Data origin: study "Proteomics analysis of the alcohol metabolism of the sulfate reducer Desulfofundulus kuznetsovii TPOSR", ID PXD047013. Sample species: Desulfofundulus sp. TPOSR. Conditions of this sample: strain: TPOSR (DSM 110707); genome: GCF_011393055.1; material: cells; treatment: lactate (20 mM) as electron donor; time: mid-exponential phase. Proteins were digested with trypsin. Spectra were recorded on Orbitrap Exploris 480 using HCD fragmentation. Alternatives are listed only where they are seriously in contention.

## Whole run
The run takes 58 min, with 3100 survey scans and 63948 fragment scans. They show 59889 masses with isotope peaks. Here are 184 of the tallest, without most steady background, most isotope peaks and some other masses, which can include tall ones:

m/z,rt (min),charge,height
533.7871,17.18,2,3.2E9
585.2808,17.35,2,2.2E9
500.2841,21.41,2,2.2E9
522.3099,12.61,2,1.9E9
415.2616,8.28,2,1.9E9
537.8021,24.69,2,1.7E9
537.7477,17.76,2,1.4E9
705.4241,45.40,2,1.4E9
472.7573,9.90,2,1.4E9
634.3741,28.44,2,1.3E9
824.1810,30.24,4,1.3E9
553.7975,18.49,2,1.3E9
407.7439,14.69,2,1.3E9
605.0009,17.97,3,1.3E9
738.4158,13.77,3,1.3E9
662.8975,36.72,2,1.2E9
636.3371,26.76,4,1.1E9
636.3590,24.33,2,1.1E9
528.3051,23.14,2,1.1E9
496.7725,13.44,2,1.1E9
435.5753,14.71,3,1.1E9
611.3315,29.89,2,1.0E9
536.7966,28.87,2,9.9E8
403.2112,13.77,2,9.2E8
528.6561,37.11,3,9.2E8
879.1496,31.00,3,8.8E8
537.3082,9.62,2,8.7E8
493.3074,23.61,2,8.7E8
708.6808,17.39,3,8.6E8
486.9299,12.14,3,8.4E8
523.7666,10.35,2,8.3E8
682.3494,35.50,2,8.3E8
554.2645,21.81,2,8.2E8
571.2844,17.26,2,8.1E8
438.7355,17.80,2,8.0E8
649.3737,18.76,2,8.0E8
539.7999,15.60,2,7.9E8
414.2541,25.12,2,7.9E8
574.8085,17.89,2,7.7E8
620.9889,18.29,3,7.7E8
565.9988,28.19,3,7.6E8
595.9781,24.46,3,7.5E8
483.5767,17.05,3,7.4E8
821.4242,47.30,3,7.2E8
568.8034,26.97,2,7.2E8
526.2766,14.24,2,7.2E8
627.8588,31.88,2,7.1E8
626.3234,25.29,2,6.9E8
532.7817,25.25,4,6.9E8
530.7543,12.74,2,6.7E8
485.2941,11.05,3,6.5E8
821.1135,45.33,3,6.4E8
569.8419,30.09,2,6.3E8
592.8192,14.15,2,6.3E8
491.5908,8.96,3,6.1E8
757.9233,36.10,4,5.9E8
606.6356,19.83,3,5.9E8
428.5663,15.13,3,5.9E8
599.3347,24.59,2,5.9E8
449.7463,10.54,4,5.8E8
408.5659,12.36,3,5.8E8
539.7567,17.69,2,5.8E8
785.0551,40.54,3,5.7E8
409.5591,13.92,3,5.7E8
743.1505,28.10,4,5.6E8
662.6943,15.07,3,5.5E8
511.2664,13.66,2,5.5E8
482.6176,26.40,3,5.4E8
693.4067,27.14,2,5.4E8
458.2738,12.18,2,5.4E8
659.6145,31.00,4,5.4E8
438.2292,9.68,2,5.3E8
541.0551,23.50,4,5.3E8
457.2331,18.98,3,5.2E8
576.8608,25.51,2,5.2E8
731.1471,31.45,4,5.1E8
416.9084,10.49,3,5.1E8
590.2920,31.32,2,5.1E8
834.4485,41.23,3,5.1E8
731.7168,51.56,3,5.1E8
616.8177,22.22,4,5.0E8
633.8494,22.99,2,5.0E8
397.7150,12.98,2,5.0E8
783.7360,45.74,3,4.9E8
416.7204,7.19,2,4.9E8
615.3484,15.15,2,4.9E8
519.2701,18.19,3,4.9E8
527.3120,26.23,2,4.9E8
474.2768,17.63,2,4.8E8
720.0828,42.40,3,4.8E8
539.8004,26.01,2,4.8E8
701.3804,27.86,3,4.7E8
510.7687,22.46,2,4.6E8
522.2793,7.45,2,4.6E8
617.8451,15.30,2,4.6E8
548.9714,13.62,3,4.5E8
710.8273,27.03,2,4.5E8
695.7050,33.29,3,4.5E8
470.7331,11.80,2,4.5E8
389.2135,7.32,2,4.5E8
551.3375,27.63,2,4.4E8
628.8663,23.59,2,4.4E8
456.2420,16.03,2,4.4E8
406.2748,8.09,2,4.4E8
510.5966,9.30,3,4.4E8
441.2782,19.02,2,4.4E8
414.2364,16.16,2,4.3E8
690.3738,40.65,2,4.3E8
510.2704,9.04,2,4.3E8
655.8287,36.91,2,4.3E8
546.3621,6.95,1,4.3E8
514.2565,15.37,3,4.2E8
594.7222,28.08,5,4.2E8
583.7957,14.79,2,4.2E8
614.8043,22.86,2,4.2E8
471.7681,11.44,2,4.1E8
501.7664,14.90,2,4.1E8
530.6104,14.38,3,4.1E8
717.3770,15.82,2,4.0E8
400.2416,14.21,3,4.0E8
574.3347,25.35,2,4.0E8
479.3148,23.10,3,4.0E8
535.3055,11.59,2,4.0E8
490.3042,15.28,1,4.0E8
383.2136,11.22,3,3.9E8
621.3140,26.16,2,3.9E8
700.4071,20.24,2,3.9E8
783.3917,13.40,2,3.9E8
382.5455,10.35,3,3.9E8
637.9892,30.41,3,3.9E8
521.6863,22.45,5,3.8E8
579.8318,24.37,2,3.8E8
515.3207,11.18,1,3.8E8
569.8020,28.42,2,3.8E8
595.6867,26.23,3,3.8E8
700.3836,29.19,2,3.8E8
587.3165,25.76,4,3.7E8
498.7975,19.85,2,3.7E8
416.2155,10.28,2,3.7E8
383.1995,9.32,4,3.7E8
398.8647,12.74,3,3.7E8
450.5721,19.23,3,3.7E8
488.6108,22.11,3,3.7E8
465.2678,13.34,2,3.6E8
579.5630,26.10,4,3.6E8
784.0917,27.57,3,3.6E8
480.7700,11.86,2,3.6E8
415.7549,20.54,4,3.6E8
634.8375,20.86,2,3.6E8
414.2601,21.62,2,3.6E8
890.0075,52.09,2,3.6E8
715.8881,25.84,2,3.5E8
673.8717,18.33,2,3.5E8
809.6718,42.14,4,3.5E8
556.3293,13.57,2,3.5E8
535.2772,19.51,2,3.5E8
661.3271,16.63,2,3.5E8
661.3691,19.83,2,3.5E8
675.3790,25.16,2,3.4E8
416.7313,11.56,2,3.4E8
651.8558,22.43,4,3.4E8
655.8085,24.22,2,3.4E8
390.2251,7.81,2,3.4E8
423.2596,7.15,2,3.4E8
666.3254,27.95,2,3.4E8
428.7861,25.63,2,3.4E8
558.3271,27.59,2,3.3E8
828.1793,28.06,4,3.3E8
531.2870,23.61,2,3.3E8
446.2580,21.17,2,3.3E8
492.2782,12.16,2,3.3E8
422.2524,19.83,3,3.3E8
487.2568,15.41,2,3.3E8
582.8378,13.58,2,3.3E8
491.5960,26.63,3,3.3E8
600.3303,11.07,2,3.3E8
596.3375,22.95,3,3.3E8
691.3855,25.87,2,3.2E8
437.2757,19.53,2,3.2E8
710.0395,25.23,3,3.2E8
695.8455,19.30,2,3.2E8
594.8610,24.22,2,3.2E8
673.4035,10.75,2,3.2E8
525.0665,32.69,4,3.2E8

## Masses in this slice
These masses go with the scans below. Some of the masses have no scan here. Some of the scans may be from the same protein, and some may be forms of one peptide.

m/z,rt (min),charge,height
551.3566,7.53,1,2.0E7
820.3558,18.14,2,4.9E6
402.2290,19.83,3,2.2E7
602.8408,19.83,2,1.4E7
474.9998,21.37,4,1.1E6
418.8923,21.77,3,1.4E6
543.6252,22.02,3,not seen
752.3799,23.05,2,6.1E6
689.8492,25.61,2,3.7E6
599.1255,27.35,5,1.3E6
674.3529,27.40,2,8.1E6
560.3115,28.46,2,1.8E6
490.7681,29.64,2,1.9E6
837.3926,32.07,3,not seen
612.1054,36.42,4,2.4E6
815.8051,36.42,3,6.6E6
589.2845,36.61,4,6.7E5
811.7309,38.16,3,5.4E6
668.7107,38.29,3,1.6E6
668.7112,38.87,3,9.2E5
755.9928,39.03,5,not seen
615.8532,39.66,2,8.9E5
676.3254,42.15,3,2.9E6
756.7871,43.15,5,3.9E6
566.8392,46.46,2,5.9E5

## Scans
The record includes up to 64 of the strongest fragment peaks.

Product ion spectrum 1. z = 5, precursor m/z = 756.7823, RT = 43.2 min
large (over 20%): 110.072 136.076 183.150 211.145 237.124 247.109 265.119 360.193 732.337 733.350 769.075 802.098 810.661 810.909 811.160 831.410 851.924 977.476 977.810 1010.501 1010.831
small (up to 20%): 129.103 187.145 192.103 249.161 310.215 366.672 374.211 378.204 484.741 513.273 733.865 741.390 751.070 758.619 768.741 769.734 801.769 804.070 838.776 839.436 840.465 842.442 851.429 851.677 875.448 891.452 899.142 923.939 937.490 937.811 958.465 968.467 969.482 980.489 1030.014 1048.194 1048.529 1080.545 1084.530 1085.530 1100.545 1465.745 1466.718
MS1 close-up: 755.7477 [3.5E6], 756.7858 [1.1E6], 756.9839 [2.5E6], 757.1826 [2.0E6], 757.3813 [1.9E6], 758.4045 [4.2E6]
Assignment: YTIYPLVGSDFSHLQVLHDEPWTLHVPEEMAR
How sure: probable, 90%
From: Galactose-1-phosphate uridylyltransferase (SAMN02745219_00899, A0A1M6DGM1, Desulfofundulus thermosubterraneus)
Labelled peaks: 110.072 (immonium H) | 136.076 (immonium Y) | 183.150 (internal PL-CO) | 211.145 (internal PL) | 237.124 (a2) | 247.109 (b2-H2O) | 265.119 (b2) | 310.215 (internal PLV) | 360.193 (b3-H2O) | 366.672 (y6++) | 374.211 (internal IYP) | 378.204 (b3) | 484.741 (y8++) | 732.337 (y6) | 831.410 (y7) | 923.939 (y15++) | 958.465 (y24+++) | 968.467 (y8) | 977.476 (y25+++) | 977.810 (y25+++ isotope) | 980.489 (y16++) | 1010.501 (y26+++) | 1010.831 (y26+++ isotope) | 1030.014 (y17++) | 1048.194 (y27+++) | 1048.529 (y27+++ isotope) | 1080.545 (y28+++) | 1085.530 (y18-NH3++) | 1465.745 (y12) | 1466.718 (b25-NH3++)

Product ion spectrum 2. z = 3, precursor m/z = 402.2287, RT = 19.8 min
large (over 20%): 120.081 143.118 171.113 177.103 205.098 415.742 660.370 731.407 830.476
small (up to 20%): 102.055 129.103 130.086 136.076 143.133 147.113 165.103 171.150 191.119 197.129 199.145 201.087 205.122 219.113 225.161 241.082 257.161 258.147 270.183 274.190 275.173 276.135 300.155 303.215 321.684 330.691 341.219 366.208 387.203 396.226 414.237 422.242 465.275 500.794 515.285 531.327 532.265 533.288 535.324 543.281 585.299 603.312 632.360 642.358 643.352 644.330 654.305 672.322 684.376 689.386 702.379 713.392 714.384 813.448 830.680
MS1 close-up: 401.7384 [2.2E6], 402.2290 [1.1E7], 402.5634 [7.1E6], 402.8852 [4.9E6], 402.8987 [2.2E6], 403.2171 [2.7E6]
Assignment: GFAVVAEEVRK
How sure: secure, 99%
From: Methyl-accepting chemotaxis sensory transducer with Cache sensor (SAMN02745219_02457, A0A1M6IZA0, Desulfofundulus thermosubterraneus)
Labelled peaks: 102.055 (immonium E) | 120.081 (immonium F) | 129.103 (y1-H2O) | 130.086 (y1-NH3) | 143.118 (internal AV-CO) | 147.113 (y1) | 171.113 (internal AV) | 171.150 (internal VV-CO) | 177.103 (a2) | 191.119 (internal FA-CO) | 199.145 (internal VV) | 201.087 (internal AE) | 205.098 (b2) | 219.113 (internal FA) | 257.161 (y4-H2O++) | 270.183 (internal AVV) | 276.135 (b3) | 300.155 (internal VAE) | 303.215 (y2) | 321.684 (y5-H2O++) | 330.691 (y5++) | 341.219 (internal AVVA) | 366.208 (y6++) | 396.226 (p-H2O+++) | 415.742 (y7++) | 465.275 (y8++) | 500.794 (y9++) | 531.327 (y4) | 642.358 (y5-H2O) | 660.370 (y5) | 713.392 (y6-H2O) | 714.384 (y6-NH3) | 731.407 (y6) | 813.448 (y7-NH3) | 830.476 (y7)

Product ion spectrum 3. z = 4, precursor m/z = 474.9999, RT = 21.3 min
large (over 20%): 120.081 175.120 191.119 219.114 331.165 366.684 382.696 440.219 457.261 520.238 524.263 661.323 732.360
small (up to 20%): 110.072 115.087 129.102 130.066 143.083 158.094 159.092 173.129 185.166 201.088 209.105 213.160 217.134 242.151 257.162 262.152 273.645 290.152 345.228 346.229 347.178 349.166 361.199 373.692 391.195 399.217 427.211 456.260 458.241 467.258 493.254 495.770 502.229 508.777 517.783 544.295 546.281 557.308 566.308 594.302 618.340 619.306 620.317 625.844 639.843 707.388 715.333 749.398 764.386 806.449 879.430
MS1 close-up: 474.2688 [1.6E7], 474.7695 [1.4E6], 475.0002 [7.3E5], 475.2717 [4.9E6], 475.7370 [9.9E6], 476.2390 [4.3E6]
Assignment: KLPRHDWTPFVEESR
How sure: secure, 99%
From: Galactose-1-phosphate uridylyltransferase (SAMN02745219_00899, A0A1M6DGM1, Desulfofundulus thermosubterraneus)
Labelled peaks: 110.072 (immonium H) | 120.081 (immonium F) | 158.094 (y1-NH3) | 159.092 (immonium W) | 175.120 (y1) | 262.152 (y2) | 391.195 (y3) | 467.258 (b7++) | 502.229 (y4-H2O) | 508.777 (b8-H2O++) | 517.783 (b8++) | 520.238 (y4) | 557.308 (b9-H2O++) | 566.308 (b9++) | 619.306 (y5) | 639.843 (b10++)
Probable co-eluting peptide: AFAHYRW, charge 2, m/z 475.74; its peaks: 219.114 (b2) | 290.152 (b3) | 361.199 (y2) | 427.211 (b4) | 524.263 (y3) | 661.323 (y4) | 732.360 (y5) | 879.430 (y6)

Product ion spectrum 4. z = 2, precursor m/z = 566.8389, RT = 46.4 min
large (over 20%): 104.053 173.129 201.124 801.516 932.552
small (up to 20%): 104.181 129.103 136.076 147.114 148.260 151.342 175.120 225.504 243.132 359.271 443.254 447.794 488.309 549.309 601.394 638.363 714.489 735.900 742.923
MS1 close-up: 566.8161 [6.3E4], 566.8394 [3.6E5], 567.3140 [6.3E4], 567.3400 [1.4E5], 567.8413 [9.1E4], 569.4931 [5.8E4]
Assignment: SLMSIIELVK
How sure: secure, 99%
From: Methyl-accepting chemotaxis sensory transducer with Cache sensor (SAMN02745219_02457, A0A1M6IZA0, Desulfofundulus thermosubterraneus)
Labelled peaks: 104.053 (immonium M) | 129.103 (y1-H2O) | 147.114 (y1) | 173.129 (a2) | 201.124 (b2) | 359.271 (y3) | 443.254 (internal SIIE) | 488.309 (y4) | 601.394 (y5) | 714.489 (y6) | 801.516 (y7) | 932.552 (y8)

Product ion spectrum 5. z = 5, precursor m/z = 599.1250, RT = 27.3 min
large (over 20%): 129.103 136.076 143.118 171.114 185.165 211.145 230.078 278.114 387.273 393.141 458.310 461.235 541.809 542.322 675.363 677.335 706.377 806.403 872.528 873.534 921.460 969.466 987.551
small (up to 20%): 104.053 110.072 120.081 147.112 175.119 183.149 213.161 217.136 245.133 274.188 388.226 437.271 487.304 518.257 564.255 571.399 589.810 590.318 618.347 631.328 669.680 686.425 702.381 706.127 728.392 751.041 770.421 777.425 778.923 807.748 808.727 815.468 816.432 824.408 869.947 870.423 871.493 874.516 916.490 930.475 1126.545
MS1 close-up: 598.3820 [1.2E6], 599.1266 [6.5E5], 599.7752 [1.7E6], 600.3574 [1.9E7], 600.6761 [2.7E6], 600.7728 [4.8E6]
Assignment: AVMLMHPIKPELKGKDMAADEDLALVR
How sure: probable, 90%
From: Methyl-accepting chemotaxis sensory transducer with Cache sensor (SAMN02745219_02457, A0A1M6IZA0, Desulfofundulus thermosubterraneus)
Labelled peaks: 104.053 (immonium M) | 110.072 (immonium H) | 143.118 (a2) | 171.114 (b2) | 175.119 (y1) | 274.188 (y2) | 387.273 (y3) | 458.310 (y4) | 571.399 (y5) | 686.425 (y6) | 770.421 (y21+++) | 807.748 (b22+++) | 815.468 (y7) | 816.432 (y15++) | 930.475 (y8)
Probable co-eluting peptide: DNYMGMVAAAR, charge 2, m/z 599.77; its peaks: 230.078 (b2) | 393.141 (b3) | 487.304 (y5) | 675.363 (y7) | 806.403 (y8) | 969.466 (y9)

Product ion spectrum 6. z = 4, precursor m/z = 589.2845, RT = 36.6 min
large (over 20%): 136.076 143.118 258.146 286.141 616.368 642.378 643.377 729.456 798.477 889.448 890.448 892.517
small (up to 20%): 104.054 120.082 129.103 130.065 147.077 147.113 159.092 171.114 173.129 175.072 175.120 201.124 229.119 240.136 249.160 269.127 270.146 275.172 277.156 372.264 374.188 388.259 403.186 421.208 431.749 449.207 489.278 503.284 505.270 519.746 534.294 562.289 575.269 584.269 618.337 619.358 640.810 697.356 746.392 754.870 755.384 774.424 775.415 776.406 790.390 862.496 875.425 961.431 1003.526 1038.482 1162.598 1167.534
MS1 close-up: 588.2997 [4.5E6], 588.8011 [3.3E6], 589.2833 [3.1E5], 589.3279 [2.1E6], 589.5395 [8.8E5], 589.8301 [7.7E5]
Assignment: NGRNFWADLLEYEQEKGER
How sure: secure, 99%
From: Galactose-1-phosphate uridylyltransferase (SAMN02745219_00899, A0A1M6DGM1, Desulfofundulus thermosubterraneus)
Labelled peaks: 120.082 (immonium F) | 136.076 (immonium Y) | 159.092 (immonium W) | 175.120 (y1) | 286.141 (b5-H2O++) | 489.278 (y4) | 519.746 (y8++) | 575.269 (y9-H2O++) | 584.269 (y9++) | 640.810 (y10++) | 697.356 (y11++) | 746.392 (y6) | 754.870 (y12++) | 790.390 (y13++) | 875.425 (y7) | 961.431 (b8) | 1038.482 (y8) | 1167.534 (y9)

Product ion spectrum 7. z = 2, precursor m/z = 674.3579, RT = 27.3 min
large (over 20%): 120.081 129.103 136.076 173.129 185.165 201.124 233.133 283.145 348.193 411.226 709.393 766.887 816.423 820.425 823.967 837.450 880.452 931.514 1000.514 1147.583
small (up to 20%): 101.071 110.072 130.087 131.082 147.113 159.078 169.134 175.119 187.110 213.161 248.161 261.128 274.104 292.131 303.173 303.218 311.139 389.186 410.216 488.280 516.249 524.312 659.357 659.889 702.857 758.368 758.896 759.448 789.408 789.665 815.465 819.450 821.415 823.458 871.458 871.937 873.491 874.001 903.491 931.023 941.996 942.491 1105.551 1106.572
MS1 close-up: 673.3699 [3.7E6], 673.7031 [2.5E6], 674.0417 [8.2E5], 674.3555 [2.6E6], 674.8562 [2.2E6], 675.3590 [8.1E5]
Assignment: SIFYQGQIYTK
How sure: probable, 90%
From: Methyl-accepting chemotaxis sensory transducer with Cache sensor (SAMN02745219_02457, A0A1M6IZA0, Desulfofundulus thermosubterraneus)
Labelled peaks: 101.071 (immonium Q) | 120.081 (immonium F) | 129.103 (y1-H2O) | 130.087 (y1-NH3) | 136.076 (immonium Y) | 147.113 (y1) | 173.129 (a2) | 201.124 (b2) | 248.161 (y2) | 283.145 (internal FY-CO) | 292.131 (internal YQ) | 311.139 (internal FY) | 348.193 (b3) | 411.226 (y3) | 524.312 (y4) | 709.393 (y6) | 820.425 (y7-NH3) | 837.450 (y7) | 1000.514 (y8) | 1147.583 (y9)

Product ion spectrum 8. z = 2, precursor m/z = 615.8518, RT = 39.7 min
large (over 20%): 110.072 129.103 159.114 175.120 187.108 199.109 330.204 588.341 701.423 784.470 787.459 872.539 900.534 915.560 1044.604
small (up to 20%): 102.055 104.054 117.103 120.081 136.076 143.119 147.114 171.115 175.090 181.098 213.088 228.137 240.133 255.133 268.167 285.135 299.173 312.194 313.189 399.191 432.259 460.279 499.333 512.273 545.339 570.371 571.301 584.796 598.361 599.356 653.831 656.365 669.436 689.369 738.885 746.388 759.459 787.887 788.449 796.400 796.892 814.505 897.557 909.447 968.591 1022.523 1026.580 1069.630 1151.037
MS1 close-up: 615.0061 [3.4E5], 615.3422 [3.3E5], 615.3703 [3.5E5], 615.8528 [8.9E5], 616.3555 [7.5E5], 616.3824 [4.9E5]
Assignment: SVETLIQAIEK
How sure: secure, 99%
From: Methyl-accepting chemotaxis sensory transducer with Cache sensor (SAMN02745219_02457, A0A1M6IZA0, Desulfofundulus thermosubterraneus)
Labelled peaks: 102.055 (immonium E) | 129.103 (y1-H2O) | 147.114 (y1) | 159.114 (a2) | 187.108 (b2) | 313.189 (internal IQA) | 399.191 (b4-H2O) | 460.279 (y4) | 512.273 (b5-H2O) | 571.301 (y5-NH3) | 588.341 (y5) | 701.423 (y6) | 814.505 (y7) | 897.557 (y8-H2O) | 915.560 (y8) | 1026.580 (y9-H2O) | 1044.604 (y9)

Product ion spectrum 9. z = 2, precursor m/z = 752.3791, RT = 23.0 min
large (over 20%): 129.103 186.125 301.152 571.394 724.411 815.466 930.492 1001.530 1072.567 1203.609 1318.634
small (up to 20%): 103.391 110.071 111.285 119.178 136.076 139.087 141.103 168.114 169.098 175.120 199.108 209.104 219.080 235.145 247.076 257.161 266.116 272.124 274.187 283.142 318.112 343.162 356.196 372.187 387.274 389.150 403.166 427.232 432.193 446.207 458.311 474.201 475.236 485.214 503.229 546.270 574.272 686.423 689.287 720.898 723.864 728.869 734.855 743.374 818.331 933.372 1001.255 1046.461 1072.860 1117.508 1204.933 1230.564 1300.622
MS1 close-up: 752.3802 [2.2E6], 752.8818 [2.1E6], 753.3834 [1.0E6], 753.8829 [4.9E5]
Against scan 5, this peptide measures about 1487.84 Da lighter. Recurring here: scan 5's y1, y2, y3, y4, y5, y6, y7 and y8.
Assignment: GKDMAADEDLALVR
How sure: secure, 99%
From: Methyl-accepting chemotaxis sensory transducer with Cache sensor (SAMN02745219_02457, A0A1M6IZA0, Desulfofundulus thermosubterraneus)
Labelled peaks: 168.114 (b2-H2O) | 169.098 (b2-NH3) | 175.120 (y1) | 186.125 (b2) | 219.080 (internal DM-CO) | 247.076 (internal DM) | 257.161 (y2-NH3) | 274.187 (y2) | 283.142 (b3-H2O) | 301.152 (b3) | 318.112 (internal DMA) | 387.274 (y3) | 389.150 (internal DMAA) | 432.193 (b4) | 446.207 (internal KDMA) | 458.311 (y4) | 475.236 (a5) | 485.214 (b5-H2O) | 503.229 (b5) | 546.270 (a6) | 571.394 (y5) | 574.272 (b6) | 686.423 (y6) | 723.864 (y13++) | 743.374 (p-H2O++) | 815.466 (y7) | 818.331 (b8) | 930.492 (y8) | 933.372 (b9) | 1001.530 (y9) | 1072.567 (y10) | 1203.609 (y11) | 1230.564 (b12) | 1300.622 (y12-H2O) | 1318.634 (y12)

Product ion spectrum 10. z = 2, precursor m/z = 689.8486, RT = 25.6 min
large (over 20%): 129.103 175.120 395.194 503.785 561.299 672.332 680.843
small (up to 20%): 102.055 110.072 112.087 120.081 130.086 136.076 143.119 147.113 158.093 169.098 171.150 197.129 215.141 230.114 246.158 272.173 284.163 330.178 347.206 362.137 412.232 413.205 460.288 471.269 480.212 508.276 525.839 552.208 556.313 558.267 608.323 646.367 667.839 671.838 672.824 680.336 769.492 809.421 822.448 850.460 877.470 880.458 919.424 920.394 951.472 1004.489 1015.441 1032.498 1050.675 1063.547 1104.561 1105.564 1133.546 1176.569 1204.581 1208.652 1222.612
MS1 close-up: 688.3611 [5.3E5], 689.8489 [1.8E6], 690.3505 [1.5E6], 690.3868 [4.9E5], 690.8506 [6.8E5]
Assignment: QEDRGFWITAR
How sure: secure, 99%
From: Galactose-1-phosphate uridylyltransferase (SAMN02745219_00899, A0A1M6DGM1, Desulfofundulus thermosubterraneus)
Labelled peaks: 102.055 (immonium E) | 112.087 (immonium R-NH3) | 120.081 (immonium F) | 158.093 (y1-NH3) | 175.120 (y1) | 197.129 (internal IT-H2O) | 215.141 (internal IT) | 230.114 (a2) | 246.158 (y2) | 330.178 (y3-NH3) | 347.206 (y3) | 460.288 (y4) | 503.785 (y8++) | 558.267 (b9-H2O++) | 561.299 (y9++) | 646.367 (y5) | 680.843 (p-H2O++) | 850.460 (y7) | 1032.498 (b8) | 1104.561 (y9-NH3) | 1105.564 (y9-NH3 isotope) | 1133.546 (b9) | 1204.581 (b10)

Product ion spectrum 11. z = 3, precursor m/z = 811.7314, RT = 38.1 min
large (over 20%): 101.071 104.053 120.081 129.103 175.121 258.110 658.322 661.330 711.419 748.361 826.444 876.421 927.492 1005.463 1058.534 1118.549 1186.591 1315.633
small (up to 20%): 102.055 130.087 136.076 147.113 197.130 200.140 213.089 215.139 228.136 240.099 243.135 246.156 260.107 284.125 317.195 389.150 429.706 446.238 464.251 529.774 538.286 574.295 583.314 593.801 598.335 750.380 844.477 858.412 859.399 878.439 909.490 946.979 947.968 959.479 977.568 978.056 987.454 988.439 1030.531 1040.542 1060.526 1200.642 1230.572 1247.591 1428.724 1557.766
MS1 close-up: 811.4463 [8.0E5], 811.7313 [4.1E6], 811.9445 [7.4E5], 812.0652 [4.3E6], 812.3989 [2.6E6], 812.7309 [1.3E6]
Assignment: NIDRVIDTMQEIEQSSQEAAR
How sure: secure, 99%
From: Methyl-accepting chemotaxis sensory transducer with Cache sensor (SAMN02745219_02457, A0A1M6IZA0, Desulfofundulus thermosubterraneus)
Labelled peaks: 101.071 (immonium Q) | 102.055 (immonium E) | 104.053 (immonium M) | 175.121 (y1) | 200.140 (a2) | 215.139 (internal EI-CO) | 228.136 (b2) | 240.099 (internal QE-H2O) | 243.135 (internal EI) | 246.156 (y2) | 258.110 (internal QE) | 260.107 (internal MQ) | 317.195 (y3) | 389.150 (internal MQE) | 429.706 (y8-H2O++) | 446.238 (y4) | 464.251 (b8++) | 529.774 (b9++) | 574.295 (y5) | 593.801 (b10++) | 598.335 (b5) | 658.322 (b11++) | 661.330 (y6) | 711.419 (b6) | 748.361 (y7) | 826.444 (b7) | 858.412 (y8-H2O) | 859.399 (y8-NH3) | 876.421 (y8) | 909.490 (b8-H2O) | 927.492 (b8) | 987.454 (y9-H2O) | 988.439 (y9-NH3) | 1005.463 (y9) | 1058.534 (b9) | 1118.549 (y10) | 1186.591 (b10) | 1230.572 (y11-NH3) | 1247.591 (y11) | 1315.633 (b11) | 1428.724 (b12) | 1557.766 (b13)

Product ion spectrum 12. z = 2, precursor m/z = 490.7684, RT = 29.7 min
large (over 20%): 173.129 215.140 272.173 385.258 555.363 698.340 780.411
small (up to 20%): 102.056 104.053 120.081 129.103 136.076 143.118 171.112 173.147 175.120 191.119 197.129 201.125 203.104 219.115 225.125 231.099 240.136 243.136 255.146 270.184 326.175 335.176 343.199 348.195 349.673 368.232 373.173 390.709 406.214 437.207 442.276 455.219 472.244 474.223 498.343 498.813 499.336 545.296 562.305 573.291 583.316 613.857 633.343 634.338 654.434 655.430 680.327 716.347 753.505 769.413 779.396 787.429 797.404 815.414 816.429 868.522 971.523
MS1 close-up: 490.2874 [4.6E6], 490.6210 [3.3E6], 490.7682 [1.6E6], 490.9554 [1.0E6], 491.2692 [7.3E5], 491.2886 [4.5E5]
Assignment: SLFAGVAGMK
How sure: secure, 99%
From: Flagellar hook protein FlgE (GFC01_03940, A0A6N7IN65, Desulfofundulus thermobenzoicus)
Labelled peaks: 104.053 (immonium M) | 120.081 (immonium F) | 129.103 (y1-H2O) | 173.129 (a2) | 201.125 (b2) | 335.176 (y3) | 348.195 (b3) | 390.709 (y8++) | 406.214 (y4) | 562.305 (y6) | 633.343 (y7) | 780.411 (y8)
Probable co-eluting peptide: ELTEKDVVGILPR, charge 3, m/z 490.29; its peaks: 175.120 (y1) | 243.136 (b2) | 272.173 (y2) | 385.258 (y3) | 498.343 (y4) | 555.363 (y5) | 654.434 (y6) | 716.347 (b6) | 753.505 (y7) | 815.414 (b7)

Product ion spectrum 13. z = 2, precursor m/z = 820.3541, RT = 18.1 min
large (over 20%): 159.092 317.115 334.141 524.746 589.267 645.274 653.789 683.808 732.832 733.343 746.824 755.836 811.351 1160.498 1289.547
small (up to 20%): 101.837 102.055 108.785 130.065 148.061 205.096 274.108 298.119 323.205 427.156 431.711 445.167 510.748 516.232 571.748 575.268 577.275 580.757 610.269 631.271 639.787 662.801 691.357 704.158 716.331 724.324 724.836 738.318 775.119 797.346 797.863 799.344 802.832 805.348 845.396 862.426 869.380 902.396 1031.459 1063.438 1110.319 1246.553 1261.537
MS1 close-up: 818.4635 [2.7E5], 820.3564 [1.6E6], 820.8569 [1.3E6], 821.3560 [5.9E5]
Assignment: SGEFRREGEEEWE
How sure: probable, 90%
From: Cyclic pyranopterin monophosphate synthase (moaC, A0A1M6ACD7, Desulfofundulus thermosubterraneus)
Labelled peaks: 102.055 (immonium E) | 148.061 (y1) | 159.092 (immonium W) | 274.108 (b3) | 334.141 (y2) | 431.711 (b7++) | 516.232 (b9-NH3++) | 524.746 (b9++) | 577.275 (b5) | 580.757 (b10-NH3++) | 589.267 (b10++) | 610.269 (y9++) | 645.274 (b11-NH3++) | 653.789 (b11++) | 683.808 (y10++) | 738.318 (b12-NH3++) | 746.824 (b12++) | 811.351 (p-H2O++) | 845.396 (b7-NH3) | 862.426 (b7) | 1031.459 (b9-NH3) | 1063.438 (y8) | 1160.498 (b10-NH3) | 1289.547 (b11-NH3)

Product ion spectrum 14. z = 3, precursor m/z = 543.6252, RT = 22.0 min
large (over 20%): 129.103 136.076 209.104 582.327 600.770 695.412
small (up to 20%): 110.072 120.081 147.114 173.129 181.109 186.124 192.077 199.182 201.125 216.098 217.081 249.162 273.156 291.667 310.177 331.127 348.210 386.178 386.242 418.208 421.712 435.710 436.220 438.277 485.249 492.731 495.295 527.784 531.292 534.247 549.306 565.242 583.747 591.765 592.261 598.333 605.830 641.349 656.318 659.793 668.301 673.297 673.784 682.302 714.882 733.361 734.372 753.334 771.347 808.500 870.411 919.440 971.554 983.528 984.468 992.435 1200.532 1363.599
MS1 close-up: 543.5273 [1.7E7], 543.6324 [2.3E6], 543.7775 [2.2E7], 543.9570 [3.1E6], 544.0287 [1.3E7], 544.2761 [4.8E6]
Against scan 12, this peptide measures about 648.33 Da heavier. Shared peaks include scan 12's b2. Shifted by that mass, divided by the ion's charge: that scan's y3 to 983.528 (y8 here), y8++ to 714.882 (y13++ here).
Assignment: SLFAGVAGMKNHQIR
How sure: probable, 90%
From: Flagellar hook protein FlgE (GFC01_03940, A0A6N7IN65, Desulfofundulus thermobenzoicus)
Labelled peaks: 110.072 (immonium H) | 120.081 (immonium F) | 173.129 (a2) | 201.125 (b2) | 527.784 (y9++) | 605.830 (y11++) | 641.349 (y12++) | 714.882 (y13++) | 983.528 (y8)
Probable co-eluting peptide: AHKFGDDVNTDYIISGKYK, charge 4, m/z 543.53; its peaks: 147.114 (y1) | 209.104 (b2) | 310.177 (y2) | 495.295 (y4) | 582.327 (y5) | 656.318 (b6) | 695.412 (y6) | 771.347 (b7) | 808.500 (y7) | 870.411 (b8) | 971.554 (y8) | 1200.532 (b11) | 1363.599 (b12)

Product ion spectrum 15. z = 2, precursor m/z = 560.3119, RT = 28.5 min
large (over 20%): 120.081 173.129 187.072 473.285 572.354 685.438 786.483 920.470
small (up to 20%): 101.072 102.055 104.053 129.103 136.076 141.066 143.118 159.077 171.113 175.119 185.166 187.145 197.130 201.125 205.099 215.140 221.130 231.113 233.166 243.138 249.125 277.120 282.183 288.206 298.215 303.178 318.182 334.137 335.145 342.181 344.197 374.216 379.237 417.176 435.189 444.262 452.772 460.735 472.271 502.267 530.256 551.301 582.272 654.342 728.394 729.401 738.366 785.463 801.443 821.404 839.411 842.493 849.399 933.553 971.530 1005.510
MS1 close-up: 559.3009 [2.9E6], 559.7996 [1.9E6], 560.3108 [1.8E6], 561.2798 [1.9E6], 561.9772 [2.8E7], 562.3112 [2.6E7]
Assignment: GEFTLVVAGAR
How sure: secure, 99%
From: Ribosomal RNA small subunit methyltransferase I (rsmI, A0A1M6HV64, Desulfofundulus thermosubterraneus)
Labelled peaks: 102.055 (immonium E) | 120.081 (immonium F) | 143.118 (internal VA-CO) | 159.077 (a2) | 171.113 (internal VA) | 175.119 (y1) | 187.072 (b2) | 187.145 (internal TL-CO) | 197.130 (internal TL-H2O) | 215.140 (internal TL) | 221.130 (internal FT-CO) | 231.113 (internal FT-H2O) | 249.125 (internal FT) | 277.120 (internal EF) | 303.178 (y3) | 334.137 (b3) | 374.216 (y4) | 417.176 (b4-H2O) | 435.189 (b4) | 473.285 (y5) | 572.354 (y6) | 685.438 (y7) | 728.394 (b7-H2O) | 786.483 (y8) | 933.553 (y9)

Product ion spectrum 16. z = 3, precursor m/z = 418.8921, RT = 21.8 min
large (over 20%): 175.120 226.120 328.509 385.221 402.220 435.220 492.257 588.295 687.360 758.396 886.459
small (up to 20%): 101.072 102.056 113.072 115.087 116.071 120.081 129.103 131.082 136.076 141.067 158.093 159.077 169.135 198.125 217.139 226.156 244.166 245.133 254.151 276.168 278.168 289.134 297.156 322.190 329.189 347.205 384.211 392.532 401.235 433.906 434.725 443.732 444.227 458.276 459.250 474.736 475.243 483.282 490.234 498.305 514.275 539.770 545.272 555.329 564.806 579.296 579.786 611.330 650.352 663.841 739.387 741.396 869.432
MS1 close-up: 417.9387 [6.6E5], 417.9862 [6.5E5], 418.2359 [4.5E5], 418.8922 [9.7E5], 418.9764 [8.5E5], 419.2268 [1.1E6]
Assignment: GTLPQAVEHFR
How sure: secure, 99%
From: Ribosomal RNA small subunit methyltransferase I (rsmI, A0A1M6HV64, Desulfofundulus thermosubterraneus)
Labelled peaks: 101.072 (immonium Q) | 102.056 (immonium E) | 120.081 (immonium F) | 131.082 (a2) | 141.067 (b2-H2O) | 158.093 (y1-NH3) | 159.077 (b2) | 175.120 (y1) | 198.125 (internal PQ-CO) | 226.120 (internal PQ) | 244.166 (a3) | 254.151 (b3-H2O) | 297.156 (internal PQA) | 322.190 (y2) | 328.509 (y8+++) | 434.725 (y7-H2O++) | 435.220 (y7-NH3++) | 443.732 (y7++) | 459.250 (y3) | 492.257 (y8++) | 588.295 (y4) | 650.352 (b7-NH3) | 687.360 (y5) | 758.396 (y6) | 869.432 (y7-NH3) | 886.459 (y7)

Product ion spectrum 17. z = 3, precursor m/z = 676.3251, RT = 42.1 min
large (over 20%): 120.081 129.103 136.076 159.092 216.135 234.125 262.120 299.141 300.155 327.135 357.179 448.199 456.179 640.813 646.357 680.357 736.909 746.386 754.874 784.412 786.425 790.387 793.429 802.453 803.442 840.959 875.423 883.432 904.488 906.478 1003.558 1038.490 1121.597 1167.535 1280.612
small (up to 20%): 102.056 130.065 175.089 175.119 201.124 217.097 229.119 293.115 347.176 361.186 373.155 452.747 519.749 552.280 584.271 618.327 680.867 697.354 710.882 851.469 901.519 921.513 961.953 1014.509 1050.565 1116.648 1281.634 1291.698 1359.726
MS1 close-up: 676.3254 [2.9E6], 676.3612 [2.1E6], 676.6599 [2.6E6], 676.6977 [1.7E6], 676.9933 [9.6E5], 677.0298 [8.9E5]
Compared with scan 6, this peptide measures about 327.16 Da lighter. Recurring here: scan 6's y8, y8++, y9, y9++, y10++, y11++, y12++ and y13++.
Assignment: NFWADLLEYEQEKGER
How sure: secure, 99%
From: Galactose-1-phosphate uridylyltransferase (SAMN02745219_00899, A0A1M6DGM1, Desulfofundulus thermosubterraneus)
Labelled peaks: 102.056 (immonium E) | 120.081 (immonium F) | 136.076 (immonium Y) | 159.092 (immonium W) | 175.119 (y1) | 234.125 (a2) | 262.120 (b2) | 300.155 (internal ADL) | 361.186 (y3) | 373.155 (internal WAD) | 448.199 (b3) | 519.749 (y8++) | 584.271 (y9++) | 618.327 (y5) | 640.813 (y10++) | 697.354 (y11++) | 746.386 (y6) | 754.874 (y12++) | 790.387 (y13++) | 875.423 (y7) | 883.432 (y14++) | 1038.490 (y8) | 1167.535 (y9) | 1280.612 (y10)

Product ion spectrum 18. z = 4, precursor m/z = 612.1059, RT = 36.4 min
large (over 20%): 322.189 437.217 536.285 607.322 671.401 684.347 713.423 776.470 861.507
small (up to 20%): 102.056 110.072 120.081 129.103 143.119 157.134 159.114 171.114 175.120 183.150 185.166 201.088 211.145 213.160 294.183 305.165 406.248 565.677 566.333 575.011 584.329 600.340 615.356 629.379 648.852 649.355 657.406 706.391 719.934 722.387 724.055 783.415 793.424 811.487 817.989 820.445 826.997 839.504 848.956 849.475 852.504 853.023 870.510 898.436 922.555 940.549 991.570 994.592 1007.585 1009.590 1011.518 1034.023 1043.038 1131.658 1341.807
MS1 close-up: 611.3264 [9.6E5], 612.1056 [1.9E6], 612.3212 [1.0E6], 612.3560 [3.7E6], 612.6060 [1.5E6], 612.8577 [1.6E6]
Assignment: KTQELIPLAHPIPLTSVAVDFR
How sure: secure, 99%
From: Cyclic pyranopterin monophosphate synthase (moaC, A0A1M6ACD7, Desulfofundulus thermosubterraneus)
Labelled peaks: 102.056 (immonium E) | 110.072 (immonium H) | 120.081 (immonium F) | 143.119 (internal VA-CO) | 171.114 (internal VA) | 175.120 (y1) | 183.150 (internal IP-CO) | 211.145 (internal IP) | 305.165 (y2-NH3) | 322.189 (y2) | 437.217 (y3) | 536.285 (y4) | 566.333 (b10++) | 600.340 (b5) | 607.322 (y5) | 629.379 (internal PLAHPI) | 671.401 (b12++) | 706.391 (y6) | 713.423 (b6) | 719.934 (b13++) | 776.470 (b14++) | 793.424 (y7) | 817.989 (b15-H2O++) | 826.997 (b15++) | 861.507 (b16-H2O++) | 870.510 (b16++) | 994.592 (b9) | 1131.658 (b10) | 1341.807 (b12)

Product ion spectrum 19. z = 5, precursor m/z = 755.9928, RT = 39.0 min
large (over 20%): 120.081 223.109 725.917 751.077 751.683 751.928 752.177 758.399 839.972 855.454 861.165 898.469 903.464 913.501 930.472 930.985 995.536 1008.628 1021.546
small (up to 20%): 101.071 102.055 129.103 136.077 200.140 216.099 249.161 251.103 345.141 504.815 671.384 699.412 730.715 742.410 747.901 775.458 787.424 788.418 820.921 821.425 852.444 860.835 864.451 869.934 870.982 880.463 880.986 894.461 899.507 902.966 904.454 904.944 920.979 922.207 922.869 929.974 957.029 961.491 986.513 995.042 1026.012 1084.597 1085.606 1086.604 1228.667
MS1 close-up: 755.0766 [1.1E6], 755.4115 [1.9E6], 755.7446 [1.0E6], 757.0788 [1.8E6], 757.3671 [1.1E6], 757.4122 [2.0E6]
Assignment: KIVNETQFHNPFQGFALTSTPSEIRFDPLTGQR
How sure: uncertain, 60%
From: Galactose-1-phosphate uridylyltransferase (SAMN02745219_00899, A0A1M6DGM1, Desulfofundulus thermosubterraneus), if the peptide is right
Labelled peaks: 101.071 (immonium Q) | 102.055 (immonium E) | 120.081 (immonium F) | 671.384 (y6) | 758.399 (y13++) | 820.921 (b14++) | 821.425 (b14++ isotope) | 852.444 (y15++) | 894.461 (b15++) | 902.966 (y16++) | 903.464 (y16++ isotope) | 920.979 (b16-H2O++) | 929.974 (b16++) | 930.472 (b16++ isotope) | 986.513 (b17++) | 995.042 (y18++) | 995.536 (y18++ isotope)

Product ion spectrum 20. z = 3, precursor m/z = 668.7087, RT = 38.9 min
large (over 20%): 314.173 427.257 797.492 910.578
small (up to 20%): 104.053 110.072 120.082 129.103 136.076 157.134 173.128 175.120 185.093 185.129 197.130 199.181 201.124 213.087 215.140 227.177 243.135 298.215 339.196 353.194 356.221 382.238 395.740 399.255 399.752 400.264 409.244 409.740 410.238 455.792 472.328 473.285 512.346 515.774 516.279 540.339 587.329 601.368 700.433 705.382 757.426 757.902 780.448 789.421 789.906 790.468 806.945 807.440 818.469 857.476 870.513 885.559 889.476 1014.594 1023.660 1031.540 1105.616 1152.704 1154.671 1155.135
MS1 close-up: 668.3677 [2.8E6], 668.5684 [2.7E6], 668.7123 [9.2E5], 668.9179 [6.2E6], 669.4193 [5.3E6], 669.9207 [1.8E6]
Assignment: unassigned

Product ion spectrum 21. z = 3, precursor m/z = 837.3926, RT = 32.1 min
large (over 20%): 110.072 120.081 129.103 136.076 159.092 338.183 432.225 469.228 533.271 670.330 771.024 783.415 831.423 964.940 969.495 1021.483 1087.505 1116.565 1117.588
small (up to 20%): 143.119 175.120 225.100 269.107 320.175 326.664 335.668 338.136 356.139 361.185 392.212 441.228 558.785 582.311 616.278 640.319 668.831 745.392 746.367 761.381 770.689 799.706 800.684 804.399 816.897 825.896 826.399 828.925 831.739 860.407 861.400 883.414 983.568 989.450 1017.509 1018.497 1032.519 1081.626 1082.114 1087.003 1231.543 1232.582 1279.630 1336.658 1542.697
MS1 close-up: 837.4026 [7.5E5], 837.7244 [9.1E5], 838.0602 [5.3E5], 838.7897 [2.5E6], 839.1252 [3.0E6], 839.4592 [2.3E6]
Assignment: ISHMLYDEGQGYFWIHTAGER
How sure: secure, 99%
From: Methyl-accepting chemotaxis sensory transducer with Cache sensor (SAMN02745219_02457, A0A1M6IZA0, Desulfofundulus thermosubterraneus)
Labelled peaks: 110.072 (immonium H) | 120.081 (immonium F) | 136.076 (immonium Y) | 159.092 (immonium W) | 175.120 (y1) | 225.100 (internal SH) | 269.107 (internal HM) | 320.175 (b3-H2O) | 326.664 (y6-H2O++) | 335.668 (y6++) | 338.183 (b3) | 356.139 (internal SHM) | 361.185 (y3) | 392.212 (y7++) | 432.225 (y4) | 441.228 (a4) | 469.228 (b4) | 533.271 (y5) | 558.785 (y9++) | 582.311 (b5) | 616.278 (b11++) | 640.319 (y10++) | 668.831 (y11++) | 670.330 (y6) | 761.381 (y13++) | 770.689 (y19+++) | 771.024 (y19+++ isotope) | 783.415 (y7) | 799.706 (y20+++) | 816.897 (y14-H2O++) | 825.896 (y14++) | 826.399 (y14++ isotope) | 860.407 (b7) | 883.414 (y15++) | 964.940 (y16++) | 969.495 (y8) | 989.450 (b8) | 1021.483 (y17++) | 1087.003 (y18++) | 1087.505 (y18++ isotope) | 1116.565 (y9) | 1231.543 (b11) | 1279.630 (y10) | 1336.658 (y11)

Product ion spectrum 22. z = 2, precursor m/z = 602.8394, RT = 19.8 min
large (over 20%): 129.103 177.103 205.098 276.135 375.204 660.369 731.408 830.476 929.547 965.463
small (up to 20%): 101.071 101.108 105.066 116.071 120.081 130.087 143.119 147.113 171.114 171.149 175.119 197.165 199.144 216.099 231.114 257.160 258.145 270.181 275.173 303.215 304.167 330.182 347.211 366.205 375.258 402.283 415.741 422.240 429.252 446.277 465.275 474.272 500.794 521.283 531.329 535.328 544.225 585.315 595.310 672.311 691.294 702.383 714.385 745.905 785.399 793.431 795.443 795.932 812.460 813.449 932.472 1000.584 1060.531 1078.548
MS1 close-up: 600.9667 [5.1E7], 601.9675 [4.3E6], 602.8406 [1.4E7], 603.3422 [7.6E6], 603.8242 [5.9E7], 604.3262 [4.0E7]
Same neutral mass as scan 2, in a different charge state and at about the same time. Recurring here: scan 2's y4, y5, y6, y6++, y7, y7++, y8++ and y9++.
Assignment: GFAVVAEEVRK
How sure: secure, 99%
From: Methyl-accepting chemotaxis sensory transducer with Cache sensor (SAMN02745219_02457, A0A1M6IZA0, Desulfofundulus thermosubterraneus)
Labelled peaks: 101.108 (immonium K) | 120.081 (immonium F) | 129.103 (y1-H2O) | 130.087 (y1-NH3) | 143.119 (internal AV-CO) | 147.113 (y1) | 171.114 (internal AV) | 171.149 (internal VV-CO) | 177.103 (a2) | 199.144 (internal VV) | 205.098 (b2) | 270.181 (internal AVV) | 276.135 (b3) | 303.215 (y2) | 347.211 (a4) | 366.205 (y6++) | 375.204 (b4) | 402.283 (y3) | 415.741 (y7++) | 446.277 (a5) | 465.275 (y8++) | 474.272 (b5) | 500.794 (y9++) | 531.329 (y4) | 660.369 (y5) | 714.385 (y6-NH3) | 731.408 (y6) | 812.460 (y7-H2O) | 813.449 (y7-NH3) | 830.476 (y7) | 929.547 (y8) | 1000.584 (y9)

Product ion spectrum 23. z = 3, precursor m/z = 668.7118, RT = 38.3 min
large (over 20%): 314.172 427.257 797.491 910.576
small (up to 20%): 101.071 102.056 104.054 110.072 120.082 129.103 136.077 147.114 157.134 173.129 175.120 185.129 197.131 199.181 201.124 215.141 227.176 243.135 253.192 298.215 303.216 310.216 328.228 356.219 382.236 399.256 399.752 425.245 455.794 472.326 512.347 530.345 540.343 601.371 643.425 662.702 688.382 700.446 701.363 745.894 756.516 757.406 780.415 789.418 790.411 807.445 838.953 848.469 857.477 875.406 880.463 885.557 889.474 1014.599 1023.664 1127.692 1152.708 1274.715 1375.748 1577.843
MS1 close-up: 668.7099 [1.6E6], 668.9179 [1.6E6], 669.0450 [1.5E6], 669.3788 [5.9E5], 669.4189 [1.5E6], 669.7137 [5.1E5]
Assignment: not identified

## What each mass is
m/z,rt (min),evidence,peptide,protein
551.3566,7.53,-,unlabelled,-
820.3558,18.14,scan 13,SGEFRREGEEEWE,moaC
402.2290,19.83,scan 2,GFAVVAEEVRK,Methyl-accepting chemotaxis sensory transducer with Cache sensor (A0A1M6IZA0)
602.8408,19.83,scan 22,GFAVVAEEVRK,Methyl-accepting chemotaxis sensory transducer with Cache sensor (A0A1M6IZA0)
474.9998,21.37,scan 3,KLPRHDWTPFVEESR,Galactose-1-phosphate uridylyltransferase (A0A1M6DGM1)
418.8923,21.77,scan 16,GTLPQAVEHFR,rsmI
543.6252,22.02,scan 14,SLFAGVAGMKNHQIR,Flagellar hook protein FlgE (A0A6N7IN65)
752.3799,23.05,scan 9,GKDMAADEDLALVR,Methyl-accepting chemotaxis sensory transducer with Cache sensor (A0A1M6IZA0)
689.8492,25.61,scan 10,QEDRGFWITAR,Galactose-1-phosphate uridylyltransferase (A0A1M6DGM1)
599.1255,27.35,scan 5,AVMLMHPIKPELKGKDMAADEDLALVR,Methyl-accepting chemotaxis sensory transducer with Cache sensor (A0A1M6IZA0)
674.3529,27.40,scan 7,SIFYQGQIYTK,Methyl-accepting chemotaxis sensory transducer with Cache sensor (A0A1M6IZA0)
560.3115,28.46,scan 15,GEFTLVVAGAR,rsmI
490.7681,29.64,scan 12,SLFAGVAGMK,Flagellar hook protein FlgE (A0A6N7IN65)
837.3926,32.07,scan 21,ISHMLYDEGQGYFWIHTAGER,Methyl-accepting chemotaxis sensory transducer with Cache sensor (A0A1M6IZA0)
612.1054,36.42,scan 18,KTQELIPLAHPIPLTSVAVDFR,moaC
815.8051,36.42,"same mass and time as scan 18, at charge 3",KTQELIPLAHPIPLTSVAVDFR,moaC
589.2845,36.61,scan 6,NGRNFWADLLEYEQEKGER,Galactose-1-phosphate uridylyltransferase (A0A1M6DGM1)
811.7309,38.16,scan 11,NIDRVIDTMQEIEQSSQEAAR,Methyl-accepting chemotaxis sensory transducer with Cache sensor (A0A1M6IZA0)
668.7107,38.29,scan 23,unlabelled,-
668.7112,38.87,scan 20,unlabelled,-
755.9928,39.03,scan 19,KIVNETQFHNPFQGFALTSTPSEIRFDPLTGQR (uncertain),"Galactose-1-phosphate uridylyltransferase (A0A1M6DGM1), if the peptide is right"
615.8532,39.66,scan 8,SVETLIQAIEK,Methyl-accepting chemotaxis sensory transducer with Cache sensor (A0A1M6IZA0)
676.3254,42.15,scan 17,NFWADLLEYEQEKGER,Galactose-1-phosphate uridylyltransferase (A0A1M6DGM1)
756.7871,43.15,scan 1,YTIYPLVGSDFSHLQVLHDEPWTLHVPEEMAR,Galactose-1-phosphate uridylyltransferase (A0A1M6DGM1)
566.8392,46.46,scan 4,SLMSIIELVK,Methyl-accepting chemotaxis sensory transducer with Cache sensor (A0A1M6IZA0)

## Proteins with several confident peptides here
- Scans 1, 3, 6, 10 and 17: 5 peptides of Galactose-1-phosphate uridylyltransferase (SAMN02745219_00899, A0A1M6DGM1, Desulfofundulus thermosubterraneus). These scans cover residues 49-63, 200-218, 289-299 and 304-335 of its 342 residues. Scan 19 may belong here too.
- Scans 2, 4, 5, 7, 8, 9, 11, 21 and 22: 8 peptides of Methyl-accepting chemotaxis sensory transducer with Cache sensor (SAMN02745219_02457, A0A1M6IZA0, Desulfofundulus thermosubterraneus). These scans cover residues 94-152, 384-415, 450-460 and 510-519 of its 580 residues.
- Scans 12 and 14: 2 peptides of Flagellar hook protein FlgE (GFC01_03940, A0A6N7IN65, Desulfofundulus thermobenzoicus). These scans cover residues 4-18 of its 414 residues.
- Scans 13 and 18: 2 peptides of Cyclic pyranopterin monophosphate synthase (moaC, A0A1M6ACD7, Desulfofundulus thermosubterraneus). These scans cover residues 73-94 and 156-168 of its 168 residues.
- Scans 15 and 16: 2 peptides of Ribosomal RNA small subunit methyltransferase I (rsmI, A0A1M6HV64, Desulfofundulus thermosubterraneus). These scans cover residues 200-210 and 216-226 of its 287 residues.